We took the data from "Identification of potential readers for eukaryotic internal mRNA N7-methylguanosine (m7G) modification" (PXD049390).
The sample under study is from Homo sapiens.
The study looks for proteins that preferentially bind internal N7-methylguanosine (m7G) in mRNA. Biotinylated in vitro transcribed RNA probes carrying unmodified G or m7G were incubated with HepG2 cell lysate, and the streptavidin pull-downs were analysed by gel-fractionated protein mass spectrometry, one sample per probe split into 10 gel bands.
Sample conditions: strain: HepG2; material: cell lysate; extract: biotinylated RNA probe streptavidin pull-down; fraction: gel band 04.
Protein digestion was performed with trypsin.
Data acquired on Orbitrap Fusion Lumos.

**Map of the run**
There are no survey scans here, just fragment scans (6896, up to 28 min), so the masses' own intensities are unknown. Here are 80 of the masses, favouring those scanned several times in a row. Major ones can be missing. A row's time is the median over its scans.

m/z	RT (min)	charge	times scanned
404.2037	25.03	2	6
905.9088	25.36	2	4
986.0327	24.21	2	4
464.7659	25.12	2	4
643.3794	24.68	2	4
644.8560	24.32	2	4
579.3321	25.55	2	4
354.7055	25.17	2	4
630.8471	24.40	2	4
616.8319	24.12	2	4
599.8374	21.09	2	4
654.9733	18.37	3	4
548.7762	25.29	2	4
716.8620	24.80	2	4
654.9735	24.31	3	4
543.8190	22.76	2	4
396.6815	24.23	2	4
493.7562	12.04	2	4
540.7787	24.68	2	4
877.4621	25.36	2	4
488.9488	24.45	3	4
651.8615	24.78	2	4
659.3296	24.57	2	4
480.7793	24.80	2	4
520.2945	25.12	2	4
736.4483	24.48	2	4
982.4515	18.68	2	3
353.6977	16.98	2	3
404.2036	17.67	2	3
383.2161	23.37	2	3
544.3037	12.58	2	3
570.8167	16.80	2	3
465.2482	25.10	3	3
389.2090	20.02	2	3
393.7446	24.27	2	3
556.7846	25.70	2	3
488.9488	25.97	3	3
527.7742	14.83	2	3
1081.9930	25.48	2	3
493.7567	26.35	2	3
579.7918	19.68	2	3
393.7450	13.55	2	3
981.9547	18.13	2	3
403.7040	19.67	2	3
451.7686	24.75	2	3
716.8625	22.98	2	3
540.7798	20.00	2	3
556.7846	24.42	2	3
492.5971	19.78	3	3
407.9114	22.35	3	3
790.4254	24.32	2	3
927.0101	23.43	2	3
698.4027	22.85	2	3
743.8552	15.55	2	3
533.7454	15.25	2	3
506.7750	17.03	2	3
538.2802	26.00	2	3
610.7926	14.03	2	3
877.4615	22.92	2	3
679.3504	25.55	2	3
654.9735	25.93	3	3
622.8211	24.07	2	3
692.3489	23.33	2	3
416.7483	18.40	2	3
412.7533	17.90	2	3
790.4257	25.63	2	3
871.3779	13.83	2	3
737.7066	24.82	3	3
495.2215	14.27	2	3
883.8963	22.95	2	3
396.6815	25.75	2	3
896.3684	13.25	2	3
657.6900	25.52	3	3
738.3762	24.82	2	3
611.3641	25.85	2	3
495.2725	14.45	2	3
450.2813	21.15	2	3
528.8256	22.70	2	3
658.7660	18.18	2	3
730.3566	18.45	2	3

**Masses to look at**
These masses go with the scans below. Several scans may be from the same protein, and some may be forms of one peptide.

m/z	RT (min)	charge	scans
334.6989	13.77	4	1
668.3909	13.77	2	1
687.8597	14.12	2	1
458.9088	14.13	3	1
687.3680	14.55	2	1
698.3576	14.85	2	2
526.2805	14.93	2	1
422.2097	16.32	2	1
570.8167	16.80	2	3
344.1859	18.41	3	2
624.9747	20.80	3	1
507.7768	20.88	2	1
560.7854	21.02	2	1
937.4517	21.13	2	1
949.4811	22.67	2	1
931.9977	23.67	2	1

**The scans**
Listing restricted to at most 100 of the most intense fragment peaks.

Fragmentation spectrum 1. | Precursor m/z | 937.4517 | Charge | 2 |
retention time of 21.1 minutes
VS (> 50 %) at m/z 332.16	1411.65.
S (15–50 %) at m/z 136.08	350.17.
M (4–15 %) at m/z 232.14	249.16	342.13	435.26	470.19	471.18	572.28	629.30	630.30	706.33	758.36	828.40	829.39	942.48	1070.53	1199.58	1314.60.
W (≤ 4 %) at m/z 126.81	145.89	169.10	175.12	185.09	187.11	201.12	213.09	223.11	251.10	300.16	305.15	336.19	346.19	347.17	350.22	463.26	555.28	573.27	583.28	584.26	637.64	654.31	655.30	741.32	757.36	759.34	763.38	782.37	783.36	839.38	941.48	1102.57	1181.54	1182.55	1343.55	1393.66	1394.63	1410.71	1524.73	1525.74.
Likeliest peptide: VSYIPDEQIAQ(deam)GPENGR [70%]; or VSYIPDEQIAQGPEN(deam)GR [20%]; or VSYIPDEQ(deam)IAQGPENGR [10%]
Source protein: Insulin-like growth factor 2 mRNA-binding protein 1 (IGF2BP1, Q9NZI8)
Peaks accounted for, assuming the first: y1 +R 175.12 | y2 +G 232.14 | y3 +N 346.19 | y5 +PE 572.28 | y6 +G 629.30 | y7 +Q(deam) 758.36 | y8 +A 829.39 | y9 +I 942.48 | y10 +Q 1070.53 | y11 +E 1199.58 | y12 +D 1314.60 | y13 +P 1411.65 | y13^2+ 706.33 | y14 +I 1524.73 | b2 +VS 187.11 | b3 +Y 350.17 | b4 +I 463.26 | y7-NH3 741.32 | y11-NH3 1182.55 | y13-NH3 1394.63 | b2-H2O 169.10 | b3-H2O 332.16 | a4 435.26 | int PD-CO 185.09 | int PD 213.09 | int SY-CO 223.11 | int SY 251.10 | int PDE 342.13 | int PDEQ 470.19 | int PDEQI 583.28 | int PDEQIA 654.31 | Imm-Y 136.08 | y14 13C 1525.74

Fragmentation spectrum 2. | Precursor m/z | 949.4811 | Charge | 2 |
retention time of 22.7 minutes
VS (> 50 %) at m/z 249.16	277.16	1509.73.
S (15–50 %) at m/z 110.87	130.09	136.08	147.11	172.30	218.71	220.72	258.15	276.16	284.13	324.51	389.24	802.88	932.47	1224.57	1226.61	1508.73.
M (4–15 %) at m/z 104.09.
Likeliest peptide: LYIGNLNESVTPADLEK with a sodium ion in place of a proton (+21.982 Da); the site is not settled [40%]
Source protein: Insulin-like growth factor 2 mRNA-binding protein 1 (IGF2BP1, Q9NZI8), if the peptide is right
Peaks accounted for: y1 +K 147.11 | y2 +E 276.16 | y3 +L 389.24 | y11 1224.57 | y14 +GNL 1508.73 | b2 +LY 277.16 | b11 1226.61 | b14 +PAD 1509.73 | y1-NH3 130.09 | y2-H2O 258.15 | a2 249.16 | int PAD 284.13 | Imm-Y 136.08

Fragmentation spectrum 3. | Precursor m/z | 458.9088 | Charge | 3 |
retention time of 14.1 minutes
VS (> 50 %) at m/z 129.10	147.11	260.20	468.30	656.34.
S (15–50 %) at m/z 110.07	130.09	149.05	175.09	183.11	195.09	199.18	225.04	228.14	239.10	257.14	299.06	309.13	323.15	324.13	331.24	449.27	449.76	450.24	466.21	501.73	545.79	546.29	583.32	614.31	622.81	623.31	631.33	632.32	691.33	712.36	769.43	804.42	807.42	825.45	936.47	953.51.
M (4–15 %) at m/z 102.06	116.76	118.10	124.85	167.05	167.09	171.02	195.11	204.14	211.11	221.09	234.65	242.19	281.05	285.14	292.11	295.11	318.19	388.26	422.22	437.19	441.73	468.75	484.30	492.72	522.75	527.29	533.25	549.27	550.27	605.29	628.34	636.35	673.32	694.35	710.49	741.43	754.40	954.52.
Likeliest peptide: LNGHQLEN(deam)HALK [99%]
Source protein: Insulin-like growth factor 2 mRNA-binding protein 1 (IGF2BP1, Q9NZI8)
Peaks accounted for: y1 +K 147.11 | y2 +L 260.20 | y3 +A 331.24 | y4 +H 468.30 | y4^2+ 234.65 | y5 +N(deam) 583.32 | y6 +E 712.36 | y7 +L 825.45 | y8 +Q 953.51 | y9^2+ +H 545.79 | y11^2+ +NG 631.33 | b2 +LN 228.14 | b4 +GH 422.22 | b5 +Q 550.27 | b9^2+ 522.75 | y1-H2O 129.10 | y1-NH3 130.09 | y2-H2O 242.19 | y6-H2O 694.35 | y8-NH3 936.47 | y8-NH3^2+ 468.75 | y11-NH3^2+ 622.81 | b2-NH3 211.11 | b5-NH3 533.25 | b10-H2O^2+ 549.27 | int NGH 309.13 | int GHQ 323.15 | int N(deam)HA 324.13 | int NGHQ 437.19 | Imm-E 102.06 | Imm-H 110.07

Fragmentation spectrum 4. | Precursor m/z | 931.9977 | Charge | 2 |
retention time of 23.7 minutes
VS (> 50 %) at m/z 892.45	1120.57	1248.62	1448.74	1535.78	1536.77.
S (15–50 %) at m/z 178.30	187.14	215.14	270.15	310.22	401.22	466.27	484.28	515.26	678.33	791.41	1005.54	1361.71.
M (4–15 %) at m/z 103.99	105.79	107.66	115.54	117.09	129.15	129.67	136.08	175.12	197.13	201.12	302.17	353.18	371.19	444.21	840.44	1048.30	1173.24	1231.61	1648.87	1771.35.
Likeliest peptide: ITISSLQDLTLYNPER [99%]
Source protein: Insulin-like growth factor 2 mRNA-binding protein 1 (IGF2BP1, Q9NZI8)
Peaks accounted for: y1 +R 175.12 | y3 +PE 401.22 | y4 +N 515.26 | y5 +Y 678.33 | y6 +L 791.41 | y7 +T 892.45 | y8 +L 1005.54 | y9 +D 1120.57 | y10 +Q 1248.62 | y11 +L 1361.71 | y12 +S 1448.74 | y13 +S 1535.78 | y14 +I 1648.87 | b2 +IT 215.14 | y10-NH3 1231.61 | b2-H2O 197.13 | b3-H2O 310.22 | b5-H2O 484.28 | a2 187.14 | int IS 201.12 | int TIS 302.17 | int SLQD 444.21 | Imm-Y 136.08 | y13 13C 1536.77

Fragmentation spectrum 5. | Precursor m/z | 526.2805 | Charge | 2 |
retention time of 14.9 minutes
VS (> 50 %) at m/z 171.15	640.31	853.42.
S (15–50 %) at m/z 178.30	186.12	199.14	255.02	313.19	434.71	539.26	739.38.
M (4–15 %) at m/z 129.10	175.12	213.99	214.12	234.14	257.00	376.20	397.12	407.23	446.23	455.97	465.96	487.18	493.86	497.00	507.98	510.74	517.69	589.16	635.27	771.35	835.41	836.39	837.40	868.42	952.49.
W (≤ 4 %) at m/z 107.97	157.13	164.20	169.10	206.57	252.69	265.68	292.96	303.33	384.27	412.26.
Likeliest peptide: VVNVTYSNR [99%]
Source protein: Insulin-like growth factor 2 mRNA-binding protein 1 (IGF2BP1, Q9NZI8)
Peaks accounted for: y1 +R 175.12 | y3 +SN 376.20 | y4 +Y 539.26 | y5 +T 640.31 | y6 +V 739.38 | y7 +N 853.42 | y8 +V 952.49 | b2 +VV 199.14 | b3 +N 313.19 | b4 +V 412.26 | y7-H2O 835.41 | y7-NH3 836.39 | a2 171.15 | int VN-CO 186.12 | int VN 214.12

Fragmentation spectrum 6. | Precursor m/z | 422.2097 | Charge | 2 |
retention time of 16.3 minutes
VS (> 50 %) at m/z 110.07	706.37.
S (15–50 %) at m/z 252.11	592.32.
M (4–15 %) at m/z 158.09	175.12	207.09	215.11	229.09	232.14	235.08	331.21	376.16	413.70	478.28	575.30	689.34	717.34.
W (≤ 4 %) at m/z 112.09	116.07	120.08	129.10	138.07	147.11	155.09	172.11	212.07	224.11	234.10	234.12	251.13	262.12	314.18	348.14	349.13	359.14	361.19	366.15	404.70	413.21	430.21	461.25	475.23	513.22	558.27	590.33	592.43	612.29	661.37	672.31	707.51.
Likeliest peptide: HNNFVGR [90%]
Source protein: Insulin-like growth factor 2 mRNA-binding protein 1 (IGF2BP1, Q9NZI8) (or a close relative)
Peaks accounted for: y1 +R 175.12 | y2 +G 232.14 | y3 +V 331.21 | y4 +F 478.28 | y5 +N 592.32 | y6 +N 706.37 | b2 +HN 252.11 | b3 +N 366.15 | b4 +F 513.22 | b5 +V 612.29 | y1-NH3 158.09 | y2-NH3 215.11 | y3-NH3 314.18 | y4-NH3 461.25 | y5-NH3 575.30 | y6-NH3 689.34 | b2-H2O 234.10 | b2-NH3 235.08 | b3-H2O 348.14 | b3-NH3 349.13 | a2 224.11 | prec-H2O^2+ 413.21 | prec-NH3^2+ 413.70 | int NN 229.09 | int NF-CO 234.12 | int NF 262.12 | int NFV 361.19 | int NNF 376.16 | int NNFV 475.23 | Imm-H 110.07 | Imm-R-NH3 112.09 | Imm-F 120.08

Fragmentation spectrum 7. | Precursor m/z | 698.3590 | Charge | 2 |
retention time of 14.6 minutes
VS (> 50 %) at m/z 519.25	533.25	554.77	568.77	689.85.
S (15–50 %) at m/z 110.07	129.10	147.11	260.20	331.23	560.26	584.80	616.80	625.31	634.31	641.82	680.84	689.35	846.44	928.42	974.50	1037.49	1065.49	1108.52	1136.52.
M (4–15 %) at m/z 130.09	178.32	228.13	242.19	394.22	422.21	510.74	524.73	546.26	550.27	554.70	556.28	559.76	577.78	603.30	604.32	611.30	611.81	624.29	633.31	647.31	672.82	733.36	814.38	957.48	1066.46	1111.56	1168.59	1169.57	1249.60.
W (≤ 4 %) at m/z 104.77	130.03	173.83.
Relative to scan 3, the neutral mass is about 21.00 Da heavier. The peaks in common include that scan's b2, b4, b5, y1, y2 and y3. Moved by the same mass, divided by the ion's charge: scan 3's b9^2+ to 533.25, y6 to 733.36, y7 to 846.44, y8 to 974.50, y9^2+ to 556.28.
Likeliest peptide: LNGHQLENHALK and a sodium ion in place of a proton (+21.982 Da), position not fixed by the fragments [90%]
Source protein: Insulin-like growth factor 2 mRNA-binding protein 1 (IGF2BP1, Q9NZI8)
Peaks accounted for: y1 +K 147.11 | y2 +L 260.20 | y3 +A 331.23 | y6 +E(na)NH 733.36 | y7 +L 846.44 | y8 +Q 974.50 | y9 +H 1111.56 | y9^2+ 556.28 | y10 +G 1168.59 | y10^2+ 584.80 | y11^2+ +N 641.82 | b2 +LN 228.13 | b4 +GH 422.21 | b5 +Q 550.27 | b7 +LE(na) 814.38 | b8 +N 928.42 | b9 +H 1065.49 | b9^2+ 533.25 | b10 +A 1136.52 | b10^2+ 568.77 | b11 +L 1249.60 | b11^2+ 625.31 | y1-H2O 129.10 | y1-NH3 130.09 | y2-H2O 242.19 | y8-NH3 957.48 | y11-NH3^2+ 633.31 | b9-NH3^2+ 524.73 | b10-H2O^2+ 559.76 | b10-NH3^2+ 560.26 | b11-NH3^2+ 616.80 | a4 394.22 | a9 1037.49 | a10 1108.52 | prec-H2O^2+ 689.35 | prec-NH3^2+ 689.85 | Imm-H 110.07

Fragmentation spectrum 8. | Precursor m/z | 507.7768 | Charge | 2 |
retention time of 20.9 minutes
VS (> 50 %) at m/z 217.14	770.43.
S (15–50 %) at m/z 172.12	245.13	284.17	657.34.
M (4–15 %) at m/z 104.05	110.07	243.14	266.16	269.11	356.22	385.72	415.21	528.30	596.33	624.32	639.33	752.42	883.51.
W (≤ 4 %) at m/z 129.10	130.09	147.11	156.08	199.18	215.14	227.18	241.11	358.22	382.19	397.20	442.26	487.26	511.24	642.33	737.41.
Likeliest peptide: MILEIMHK [99%]
Source protein: Insulin-like growth factor 2 mRNA-binding protein 1 (IGF2BP1, Q9NZI8)
Peaks accounted for: y1 +K 147.11 | y2 +H 284.17 | y3 +M 415.21 | y4 +I 528.30 | y5 +E 657.34 | y6 +L 770.43 | y6^2+ 385.72 | y7 +I 883.51 | y7^2+ 442.26 | b2 +MI 245.13 | b3 +L 358.22 | b4 +E 487.26 | y1-H2O 129.10 | y1-NH3 130.09 | y2-H2O 266.16 | y3-H2O 397.20 | y5-H2O 639.33 | y6-H2O 752.42 | a2 217.14 | int IL-CO 199.18 | int LE-CO 215.14 | int IL 227.18 | int MH-CO 241.11 | int LE 243.14 | int MH 269.11 | int ILE 356.22 | int IMH 382.19 | int EIMH 511.24 | Imm-M 104.05 | Imm-H 110.07

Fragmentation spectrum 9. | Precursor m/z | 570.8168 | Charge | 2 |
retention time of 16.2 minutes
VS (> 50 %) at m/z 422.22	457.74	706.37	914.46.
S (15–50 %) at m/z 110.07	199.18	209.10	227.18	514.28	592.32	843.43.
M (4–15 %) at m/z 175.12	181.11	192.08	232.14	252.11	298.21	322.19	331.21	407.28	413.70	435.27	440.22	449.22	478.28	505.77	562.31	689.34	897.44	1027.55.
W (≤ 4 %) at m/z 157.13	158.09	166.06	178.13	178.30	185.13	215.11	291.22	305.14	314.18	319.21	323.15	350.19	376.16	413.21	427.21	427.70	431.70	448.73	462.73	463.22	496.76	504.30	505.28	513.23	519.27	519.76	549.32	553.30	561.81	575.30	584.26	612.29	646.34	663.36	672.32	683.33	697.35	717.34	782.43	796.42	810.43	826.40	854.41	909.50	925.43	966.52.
Compared with scan 6, the neutral mass is about 297.21 Da heavier. Shared peaks include that scan's y1, y2, y3, y4, y5 and y6. Moved by the same mass: scan 6's b2 to 549.32 (b5 here), b3 to 663.36 (b6 here), b4 to 810.43 (b7 here), b5 to 909.50 (b8 here).
Likeliest peptide: ILAHNNFVGR [99%]
Source protein: Insulin-like growth factor 2 mRNA-binding protein 1 (IGF2BP1, Q9NZI8) (or a close relative)
Peaks accounted for: y1 +R 175.12 | y2 +G 232.14 | y3 +V 331.21 | y4 +F 478.28 | y5 +N 592.32 | y6 +N 706.37 | y7 +H 843.43 | y7^2+ 422.22 | y8 +A 914.46 | y8^2+ 457.74 | y9 +L 1027.55 | y9^2+ 514.28 | b2 +IL 227.18 | b3 +A 298.21 | b4 +H 435.27 | b5 +N 549.32 | b6 +N 663.36 | b7 +F 810.43 | b8 +V 909.50 | b9 +G 966.52 | y1-NH3 158.09 | y2-NH3 215.11 | y3-NH3 314.18 | y5-NH3 575.30 | y6-NH3 689.34 | y7-NH3 826.40 | y7-NH3^2+ 413.70 | y8-NH3 897.44 | y8-NH3^2+ 449.22 | y9-NH3^2+ 505.77 | b6-NH3 646.34 | a2 199.18 | a4 407.28 | prec-H2O^2+ 561.81 | prec-NH3^2+ 562.31 | int LA-CO 157.13 | int AH-CO 181.11 | int LA 185.13 | int AH 209.10 | int HN 252.11 | int LAH 322.19 | int AHN 323.15 | int NNF 376.16 | int HNNF 513.23 | Imm-H 110.07

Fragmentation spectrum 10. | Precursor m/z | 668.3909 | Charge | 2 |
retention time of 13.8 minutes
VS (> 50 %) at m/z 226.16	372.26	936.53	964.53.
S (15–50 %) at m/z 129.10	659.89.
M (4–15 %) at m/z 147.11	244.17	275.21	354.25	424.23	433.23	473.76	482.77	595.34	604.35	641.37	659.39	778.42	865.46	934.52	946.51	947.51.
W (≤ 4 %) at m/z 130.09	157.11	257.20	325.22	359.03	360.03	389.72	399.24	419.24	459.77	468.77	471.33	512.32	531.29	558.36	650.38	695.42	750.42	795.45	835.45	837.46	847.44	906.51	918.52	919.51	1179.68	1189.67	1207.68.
Likeliest peptide: RLEIEHSVPKK [99%]
Source protein: Insulin-like growth factor 2 mRNA-binding protein 1 (IGF2BP1, Q9NZI8)
Peaks accounted for: y1 +K 147.11 | y2 +K 275.21 | y3 +P 372.26 | y4 +V 471.33 | y5 +S 558.36 | y6 +H 695.42 | y10 1179.68 | b3 +RLE 399.24 | b4 +I 512.32 | b5 +E 641.37 | b6 +H 778.42 | b6^2+ 389.72 | b7 +S 865.46 | b7^2+ 433.23 | b8 +V 964.53 | b8^2+ 482.77 | b9^2+ +P 531.29 | b10 +K 1189.67 | b10^2+ 595.34 | y1-H2O 129.10 | y1-NH3 130.09 | y2-H2O 257.20 | y3-H2O 354.25 | b7-H2O 847.44 | b7-H2O^2+ 424.23 | b8-H2O 946.51 | b8-NH3 947.51 | b8-H2O^2+ 473.76 | a7 837.46 | a8 936.53 | prec-H2O^2+ 659.39 | prec-NH3^2+ 659.89 | int PK 226.16 | int VPK 325.22

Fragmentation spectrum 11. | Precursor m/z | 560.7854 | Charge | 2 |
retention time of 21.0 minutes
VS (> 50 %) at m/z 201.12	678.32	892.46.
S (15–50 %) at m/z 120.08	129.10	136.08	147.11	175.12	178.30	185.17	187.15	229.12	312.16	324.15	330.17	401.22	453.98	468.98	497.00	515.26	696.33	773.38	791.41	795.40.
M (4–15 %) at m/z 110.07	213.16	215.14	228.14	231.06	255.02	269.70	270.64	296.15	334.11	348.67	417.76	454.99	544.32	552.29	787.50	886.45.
Compared with scan 4, the neutral mass is about 742.42 Da lighter. The peaks in common include that scan's y1, y3, y4, y5, y6 and y7.
Likeliest peptide: DLTLYNPER [99%]
Source protein: Insulin-like growth factor 2 mRNA-binding protein 1 (IGF2BP1, Q9NZI8)
Peaks accounted for: y1 +R 175.12 | y3 +PE 401.22 | y4 +N 515.26 | y5 +Y 678.32 | y6 +L 791.41 | y7 +T 892.46 | b2 +DL 229.12 | b3 +T 330.17 | b3-H2O 312.16 | a2 201.12 | int LT-CO 187.15 | int LT 215.14 | Imm-Y 136.08

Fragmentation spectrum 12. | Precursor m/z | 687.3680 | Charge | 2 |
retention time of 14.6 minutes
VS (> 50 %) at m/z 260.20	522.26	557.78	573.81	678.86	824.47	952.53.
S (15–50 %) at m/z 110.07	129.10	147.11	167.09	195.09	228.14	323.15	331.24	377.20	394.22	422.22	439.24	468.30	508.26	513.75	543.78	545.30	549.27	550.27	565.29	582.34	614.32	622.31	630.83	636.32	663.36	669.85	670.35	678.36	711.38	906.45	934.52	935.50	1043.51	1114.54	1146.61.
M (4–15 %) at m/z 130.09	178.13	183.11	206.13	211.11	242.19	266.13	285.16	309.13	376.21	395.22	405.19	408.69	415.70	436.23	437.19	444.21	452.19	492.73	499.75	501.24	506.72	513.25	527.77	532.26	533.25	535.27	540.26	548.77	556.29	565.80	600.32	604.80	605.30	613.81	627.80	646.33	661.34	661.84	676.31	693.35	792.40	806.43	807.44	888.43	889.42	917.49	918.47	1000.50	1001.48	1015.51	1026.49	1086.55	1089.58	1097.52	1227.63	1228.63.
Compared with scan 3, this peptide measures about 0.98 Da lighter. The peaks in common include scan 3's b2, b4, b5, y1, y2, y3 and y4. Shifted by that mass, divided by the ion's charge: that scan's b9^2+ to 522.26, y5 to 582.34, y6 to 711.38, y7 to 824.47, y8 to 952.53.
Likeliest peptide: LNGHQLENHALK [99%]
Source protein: Insulin-like growth factor 2 mRNA-binding protein 1 (IGF2BP1, Q9NZI8)
Peaks accounted for: y1 +K 147.11 | y2 +L 260.20 | y3 +A 331.24 | y4 +H 468.30 | y5 +N 582.34 | y6 +E 711.38 | y7 +L 824.47 | y8 +Q 952.53 | y9 +H 1089.58 | y9^2+ 545.30 | y10 +G 1146.61 | y10^2+ 573.81 | y11^2+ +N 630.83 | b2 +LN 228.14 | b3 +G 285.16 | b4 +H 422.22 | b5 +Q 550.27 | b6 +L 663.36 | b7 +E 792.40 | b8 +N 906.45 | b9 +H 1043.51 | b9^2+ 522.26 | b10 +A 1114.54 | b10^2+ 557.78 | b11 +L 1227.63 | b11^2+ 614.32 | y1-H2O 129.10 | y1-NH3 130.09 | y2-H2O 242.19 | y7-NH3 807.44 | y8-H2O 934.52 | y8-NH3 935.50 | y11-NH3^2+ 622.31 | b2-NH3 211.11 | b4-NH3 405.19 | b5-NH3 533.25 | b6-NH3 646.33 | b8-NH3 889.42 | b9-NH3 1026.49 | b9-H2O^2+ 513.25 | b9-NH3^2+ 513.75 | b10-NH3 1097.52 | b10-H2O^2+ 548.77 | b10-NH3^2+ 549.27 | a4 394.22 | a9 1015.51 | a10 1086.55 | prec-H2O^2+ 678.36 | prec-NH3^2+ 678.86 | int GH-CO 167.09 | int GH 195.09 | int HQ 266.13 | int NGH 309.13 | int GHQ 323.15 | int GHQL 436.23 | int NGHQ 437.19 | int ENHA 452.19 | Imm-H 110.07 | b11 13C 1228.63

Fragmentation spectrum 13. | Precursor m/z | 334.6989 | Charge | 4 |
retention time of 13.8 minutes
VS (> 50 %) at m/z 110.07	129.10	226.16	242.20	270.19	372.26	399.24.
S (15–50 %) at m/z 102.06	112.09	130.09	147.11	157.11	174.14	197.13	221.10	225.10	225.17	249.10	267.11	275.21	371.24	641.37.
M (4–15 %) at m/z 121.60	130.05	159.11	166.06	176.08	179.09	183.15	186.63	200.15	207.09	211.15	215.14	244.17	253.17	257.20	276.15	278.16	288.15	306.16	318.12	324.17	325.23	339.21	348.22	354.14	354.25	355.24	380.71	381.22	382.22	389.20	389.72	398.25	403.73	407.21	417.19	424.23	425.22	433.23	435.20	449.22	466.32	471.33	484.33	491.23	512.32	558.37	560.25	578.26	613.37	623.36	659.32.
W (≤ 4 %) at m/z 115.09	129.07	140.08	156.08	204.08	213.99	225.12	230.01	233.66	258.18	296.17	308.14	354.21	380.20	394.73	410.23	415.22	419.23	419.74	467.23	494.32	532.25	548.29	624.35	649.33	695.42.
Same neutral mass as scan 10, at another charge and at about the same time. The peaks in common include scan 10's b6^2+, b7^2+, y1, y2, y3, y4, y5 and y6.
Likeliest peptide: RLEIEHSVPKK [99%]
Source protein: Insulin-like growth factor 2 mRNA-binding protein 1 (IGF2BP1, Q9NZI8)
Peaks accounted for: y1 +K 147.11 | y2 +K 275.21 | y3 +P 372.26 | y3^2+ 186.63 | y4 +V 471.33 | y5 +S 558.37 | y6 +H 695.42 | y6^2+ 348.22 | b2 +RL 270.19 | b3 +E 399.24 | b4 +I 512.32 | b5 +E 641.37 | b6^2+ +H 389.72 | b7^2+ +S 433.23 | y1-H2O 129.10 | y1-NH3 130.09 | y2-H2O 257.20 | y2-NH3 258.18 | y3-H2O 354.25 | y3-NH3 355.24 | y6-H2O^2+ 339.21 | y7-H2O^2+ 403.73 | b2-NH3 253.17 | b3-H2O 381.22 | b3-NH3 382.22 | b4-H2O 494.32 | b5-H2O 623.36 | b6-H2O^2+ 380.71 | b7-H2O^2+ 424.23 | a2 242.20 | a3 371.24 | a4 484.33 | a5 613.37 | int VP 197.13 | int HS-H2O 207.09 | int HS 225.10 | int PK 226.16 | int EH-H2O 249.10 | int EH 267.11 | int HSV-H2O 306.16 | int HSV 324.17 | int VPK 325.23 | int EHS 354.14 | int IEH 380.20 | int IEHS 467.23 | Imm-E 102.06 | Imm-H 110.07 | Imm-R-NH3 112.09

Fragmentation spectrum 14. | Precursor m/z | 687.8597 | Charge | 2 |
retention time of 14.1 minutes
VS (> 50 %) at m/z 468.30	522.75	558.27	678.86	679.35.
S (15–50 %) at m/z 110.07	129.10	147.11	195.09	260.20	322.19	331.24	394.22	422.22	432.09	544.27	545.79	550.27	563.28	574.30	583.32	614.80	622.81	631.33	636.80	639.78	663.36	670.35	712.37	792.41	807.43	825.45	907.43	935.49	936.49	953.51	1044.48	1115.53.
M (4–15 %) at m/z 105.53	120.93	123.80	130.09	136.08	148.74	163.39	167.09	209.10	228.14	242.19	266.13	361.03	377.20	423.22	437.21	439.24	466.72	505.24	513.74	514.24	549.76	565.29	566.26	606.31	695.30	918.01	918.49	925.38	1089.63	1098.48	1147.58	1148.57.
The same neutral mass as scan 3, in a different charge state and at about the same time. Recurring here: that scan's y3, y4, y5, y6, y7, y8, y9^2+ and y11^2+.
Likeliest peptide: LNGHQLEN(deam)HALK [99%]
Source protein: Insulin-like growth factor 2 mRNA-binding protein 1 (IGF2BP1, Q9NZI8)
Peaks accounted for: y1 +K 147.11 | y2 +L 260.20 | y3 +A 331.24 | y4 +H 468.30 | y5 +N(deam) 583.32 | y6 +E 712.37 | y7 +L 825.45 | y8 +Q 953.51 | y9^2+ +H 545.79 | y10 +G 1147.58 | y10^2+ 574.30 | y11^2+ +N 631.33 | b2 +LN 228.14 | b4 +GH 422.22 | b5 +Q 550.27 | b6 +L 663.36 | b7 +E 792.41 | b8 +N(deam) 907.43 | b9 +H 1044.48 | b9^2+ 522.75 | b10 +A 1115.53 | b10^2+ 558.27 | b11^2+ +L 614.80 | y1-H2O 129.10 | y1-NH3 130.09 | y2-H2O 242.19 | y8-NH3 936.49 | y10-H2O^2+ 565.29 | y11-NH3^2+ 622.81 | b9-H2O^2+ 513.74 | b9-NH3^2+ 514.24 | b10-NH3^2+ 549.76 | b11-NH3^2+ 606.31 | a4 394.22 | prec-H2O^2+ 678.86 | prec-NH3^2+ 679.35 | int GH-CO 167.09 | int GH 195.09 | int HA 209.10 | int HQ 266.13 | int HAL 322.19 | Imm-H 110.07

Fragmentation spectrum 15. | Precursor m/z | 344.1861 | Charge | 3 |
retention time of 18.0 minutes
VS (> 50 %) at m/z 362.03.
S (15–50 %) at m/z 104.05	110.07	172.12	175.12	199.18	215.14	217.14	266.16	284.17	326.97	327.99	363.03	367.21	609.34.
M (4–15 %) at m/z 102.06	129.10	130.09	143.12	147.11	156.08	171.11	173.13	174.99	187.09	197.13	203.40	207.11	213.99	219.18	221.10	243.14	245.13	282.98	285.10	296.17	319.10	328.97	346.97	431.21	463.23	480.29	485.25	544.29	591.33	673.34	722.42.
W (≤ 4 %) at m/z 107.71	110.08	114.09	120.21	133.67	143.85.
Compared with scan 8, the neutral mass is about 16.00 Da heavier. Recurring here: that scan's b2, y1 and y2. Shifted by that mass: scan 8's y3 to 431.21, y4 to 544.29, y5 to 673.34.
Likeliest peptide: MILEIM(ox)HK [99%]
Source protein: Insulin-like growth factor 2 mRNA-binding protein 1 (IGF2BP1, Q9NZI8)
Peaks accounted for: y1 +K 147.11 | y2 +H 284.17 | y3 +M(ox) 431.21 | y4 +I 544.29 | y5 +E 673.34 | b2 +MI 245.13 | y1-H2O 129.10 | y1-NH3 130.09 | y2-H2O 266.16 | y3-CH4SO 367.21 | y4-CH4SO 480.29 | y5-CH4SO 609.34 | y6-CH4SO 722.42 | a2 217.14 | Imm-E 102.06 | Imm-M 104.05 | Imm-H 110.07

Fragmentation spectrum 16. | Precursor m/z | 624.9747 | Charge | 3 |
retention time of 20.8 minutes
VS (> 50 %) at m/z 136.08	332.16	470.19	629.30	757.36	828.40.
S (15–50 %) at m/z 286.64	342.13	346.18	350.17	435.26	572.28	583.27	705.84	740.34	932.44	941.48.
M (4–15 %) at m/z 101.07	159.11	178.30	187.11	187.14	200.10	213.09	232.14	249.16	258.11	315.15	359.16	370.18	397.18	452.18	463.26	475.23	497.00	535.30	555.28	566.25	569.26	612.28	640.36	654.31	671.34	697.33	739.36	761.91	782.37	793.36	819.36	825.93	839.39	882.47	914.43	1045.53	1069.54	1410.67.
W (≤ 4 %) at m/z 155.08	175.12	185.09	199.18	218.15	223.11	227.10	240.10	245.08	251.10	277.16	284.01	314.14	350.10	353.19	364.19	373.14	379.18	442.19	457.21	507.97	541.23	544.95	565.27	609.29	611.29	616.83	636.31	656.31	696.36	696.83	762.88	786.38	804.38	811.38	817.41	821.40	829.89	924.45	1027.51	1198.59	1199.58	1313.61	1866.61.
Likeliest peptide: VSYIPDEQIAQGPENGR [99%]
Source protein: Insulin-like growth factor 2 mRNA-binding protein 1 (IGF2BP1, Q9NZI8)
Peaks accounted for: y1 +R 175.12 | y2 +G 232.14 | y3 +N 346.18 | y4 +E 475.23 | y5 +P 572.28 | y5^2+ 286.64 | y6 +G 629.30 | y6^2+ 315.15 | y7 +Q 757.36 | y7^2+ 379.18 | y8 +A 828.40 | y9 +I 941.48 | y10 +Q 1069.54 | y11 +E 1198.59 | y12 +D 1313.61 | y13 +P 1410.67 | y13^2+ 705.84 | b2 +VS 187.11 | b3 +Y 350.17 | b4 +I 463.26 | b7 +PDE 804.38 | b8 +Q 932.44 | b9 +I 1045.53 | y4-H2O 457.21 | y6-H2O 611.29 | y6-NH3 612.28 | y7-H2O 739.36 | y7-NH3 740.34 | y7-H2O^2+ 370.18 | y8-NH3 811.38 | y13-H2O^2+ 696.83 | y13-NH3^2+ 697.33 | b3-H2O 332.16 | b7-H2O 786.38 | b8-H2O 914.43 | b9-H2O 1027.51 | a2 159.11 | a4 435.26 | int GP 155.08 | int PD-CO 185.09 | int AQ 200.10 | int PD 213.09 | int SY-CO 223.11 | int PE 227.10 | int EQ-H2O 240.10 | int DE 245.08 | int YI-CO 249.16 | int SY 251.10 | int EQ 258.11 | int YI 277.16 | int PDE 342.13 | int SYI 364.19 | int DEQ 373.14 | int PDEQ 470.19 | int PDEQI 583.27 | int PDEQIA 654.31 | Imm-Q 101.07 | Imm-Y 136.08

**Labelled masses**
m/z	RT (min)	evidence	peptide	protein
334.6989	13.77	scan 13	RLEIEHSVPKK	IGF2BP1
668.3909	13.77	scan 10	RLEIEHSVPKK	IGF2BP1
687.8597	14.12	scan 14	LNGHQLEN(deam)HALK	IGF2BP1
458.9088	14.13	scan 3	LNGHQLEN(deam)HALK	IGF2BP1
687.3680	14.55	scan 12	LNGHQLENHALK	IGF2BP1
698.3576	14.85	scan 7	LNGHQLENHALK, carrying a sodium ion in place of a proton (+21.982 Da) at an undetermined site	IGF2BP1
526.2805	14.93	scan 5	VVNVTYSNR	IGF2BP1
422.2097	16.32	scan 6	HNNFVGR	IGF2BP1 (or a close relative)
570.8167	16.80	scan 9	ILAHNNFVGR	IGF2BP1 (or a close relative)
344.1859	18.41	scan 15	MILEIM(ox)HK	IGF2BP1
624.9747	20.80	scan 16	VSYIPDEQIAQGPENGR	IGF2BP1
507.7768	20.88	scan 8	MILEIMHK	IGF2BP1
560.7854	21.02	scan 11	DLTLYNPER	IGF2BP1
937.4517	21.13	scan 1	VSYIPDEQIAQ(deam)GPENGR (site uncertain)	IGF2BP1
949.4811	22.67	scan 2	LYIGNLNESVTPADLEK with a sodium ion in place of a proton (+21.982 Da); the site is not settled (only a guess)	IGF2BP1, if the peptide is right
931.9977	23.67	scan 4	ITISSLQDLTLYNPER	IGF2BP1

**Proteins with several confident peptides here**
- Scans 1, 3, 4, 5, 6, 7, 8, 9, 10, 11, 12, 13, 14, 15 and 16: 9 peptides of Insulin-like growth factor 2 mRNA-binding protein 1 (IGF2BP1, Q9NZI8). These scans cover residues 67-77, 121-129, 139-167, 259-266, 281-290 and 310-325 of its 577 residues. 2 of the peptides could also come from a close relative. Scan 2 may belong here too.